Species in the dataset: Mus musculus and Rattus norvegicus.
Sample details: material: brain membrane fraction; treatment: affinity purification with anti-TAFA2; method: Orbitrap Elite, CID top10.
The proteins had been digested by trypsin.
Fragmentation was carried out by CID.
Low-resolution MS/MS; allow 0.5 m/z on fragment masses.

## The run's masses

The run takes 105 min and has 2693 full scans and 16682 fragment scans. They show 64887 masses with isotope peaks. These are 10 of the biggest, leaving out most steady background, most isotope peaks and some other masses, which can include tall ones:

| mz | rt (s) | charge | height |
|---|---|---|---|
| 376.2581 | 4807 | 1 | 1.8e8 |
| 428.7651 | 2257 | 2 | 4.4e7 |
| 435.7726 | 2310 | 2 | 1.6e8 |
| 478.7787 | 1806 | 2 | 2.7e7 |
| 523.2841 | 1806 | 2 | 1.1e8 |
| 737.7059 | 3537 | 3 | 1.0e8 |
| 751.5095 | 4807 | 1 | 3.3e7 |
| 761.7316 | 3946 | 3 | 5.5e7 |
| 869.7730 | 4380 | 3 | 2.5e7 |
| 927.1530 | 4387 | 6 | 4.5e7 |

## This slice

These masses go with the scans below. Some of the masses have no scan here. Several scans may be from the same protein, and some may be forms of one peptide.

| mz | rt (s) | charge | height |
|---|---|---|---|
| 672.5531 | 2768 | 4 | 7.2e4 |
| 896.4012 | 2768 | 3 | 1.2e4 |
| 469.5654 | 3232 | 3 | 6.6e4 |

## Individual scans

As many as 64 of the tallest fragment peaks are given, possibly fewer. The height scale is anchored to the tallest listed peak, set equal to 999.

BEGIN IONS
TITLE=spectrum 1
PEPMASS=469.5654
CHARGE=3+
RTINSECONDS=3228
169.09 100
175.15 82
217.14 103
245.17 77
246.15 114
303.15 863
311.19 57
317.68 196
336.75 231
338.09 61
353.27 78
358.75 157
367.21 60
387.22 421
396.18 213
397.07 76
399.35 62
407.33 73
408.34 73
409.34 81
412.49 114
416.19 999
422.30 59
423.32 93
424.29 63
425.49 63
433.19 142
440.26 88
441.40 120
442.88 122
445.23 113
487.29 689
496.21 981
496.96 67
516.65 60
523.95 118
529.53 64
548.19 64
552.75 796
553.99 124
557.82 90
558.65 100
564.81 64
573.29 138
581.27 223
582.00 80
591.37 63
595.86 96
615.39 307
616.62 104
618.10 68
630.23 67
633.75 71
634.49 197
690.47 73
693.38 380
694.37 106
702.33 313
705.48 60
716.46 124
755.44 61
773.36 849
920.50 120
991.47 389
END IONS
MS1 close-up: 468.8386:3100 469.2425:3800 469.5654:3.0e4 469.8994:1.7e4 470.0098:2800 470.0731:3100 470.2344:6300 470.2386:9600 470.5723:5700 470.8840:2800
ID: SSAIQM(ox)GTPELEK
Assignment confidence: 0.90
From: A-kinase anchor protein 5 (Akap5, D3YVF0)
Labelled peaks: y5 at 615.39, y6 at 716.46, y6++ at 358.75, y7 at 773.36, y7++ at 387.22, y8 at 920.50, y10++ at 581.27, b2 at 175.15, b3 at 246.15, b5 at 487.29, b6 at 634.49, b6++ at 317.68, b9++ at 445.23, y7-H2O at 755.44

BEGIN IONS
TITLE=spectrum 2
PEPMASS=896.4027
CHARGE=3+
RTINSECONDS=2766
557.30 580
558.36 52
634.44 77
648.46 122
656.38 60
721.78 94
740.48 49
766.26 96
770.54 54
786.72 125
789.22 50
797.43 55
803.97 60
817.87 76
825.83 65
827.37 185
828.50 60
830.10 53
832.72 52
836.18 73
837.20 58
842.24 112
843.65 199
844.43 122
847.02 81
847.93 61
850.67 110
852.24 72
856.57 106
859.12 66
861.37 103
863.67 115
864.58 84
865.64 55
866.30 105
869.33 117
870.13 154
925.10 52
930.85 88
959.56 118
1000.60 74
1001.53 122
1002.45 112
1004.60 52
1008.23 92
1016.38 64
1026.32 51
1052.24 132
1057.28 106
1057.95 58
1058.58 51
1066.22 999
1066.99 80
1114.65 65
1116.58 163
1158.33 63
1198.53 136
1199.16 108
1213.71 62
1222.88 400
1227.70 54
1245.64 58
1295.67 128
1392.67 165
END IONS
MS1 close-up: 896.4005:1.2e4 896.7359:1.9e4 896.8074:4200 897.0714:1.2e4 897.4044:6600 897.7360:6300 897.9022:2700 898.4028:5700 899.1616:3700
ID: YKDSAQKDDMIFEDC(pam)GNVPSEPK
Assignment confidence: 0.90
From: Sodium/potassium-transporting ATPase subunit beta-1 (Atp1b1, P14094)
Labelled peaks: y5 at 557.30, y6 at 656.38, y7 at 770.54, y8 at 827.37, y9 at 1001.53, y10 at 1116.58, y11 at 1245.64, y12 at 1392.67, y21++ at 1198.53, b11 at 1295.67, b11++ at 648.46, b12++ at 721.78, b13++ at 786.72, b15++ at 930.85, b16++ at 959.56, b18++ at 1066.22, b19++ at 1114.65, b21++ at 1222.88, y5 isotope at 558.36, y8 isotope at 828.50

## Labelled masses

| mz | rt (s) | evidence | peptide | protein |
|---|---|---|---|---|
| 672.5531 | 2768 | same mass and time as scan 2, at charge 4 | YKDSAQKDDMIFEDC(pam)GNVPSEPK | Atp1b1 |
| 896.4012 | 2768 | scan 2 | YKDSAQKDDMIFEDC(pam)GNVPSEPK | Atp1b1 |
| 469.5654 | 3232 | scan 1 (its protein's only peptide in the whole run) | SSAIQM(ox)GTPELEK | Akap5 (rests on one peptide) |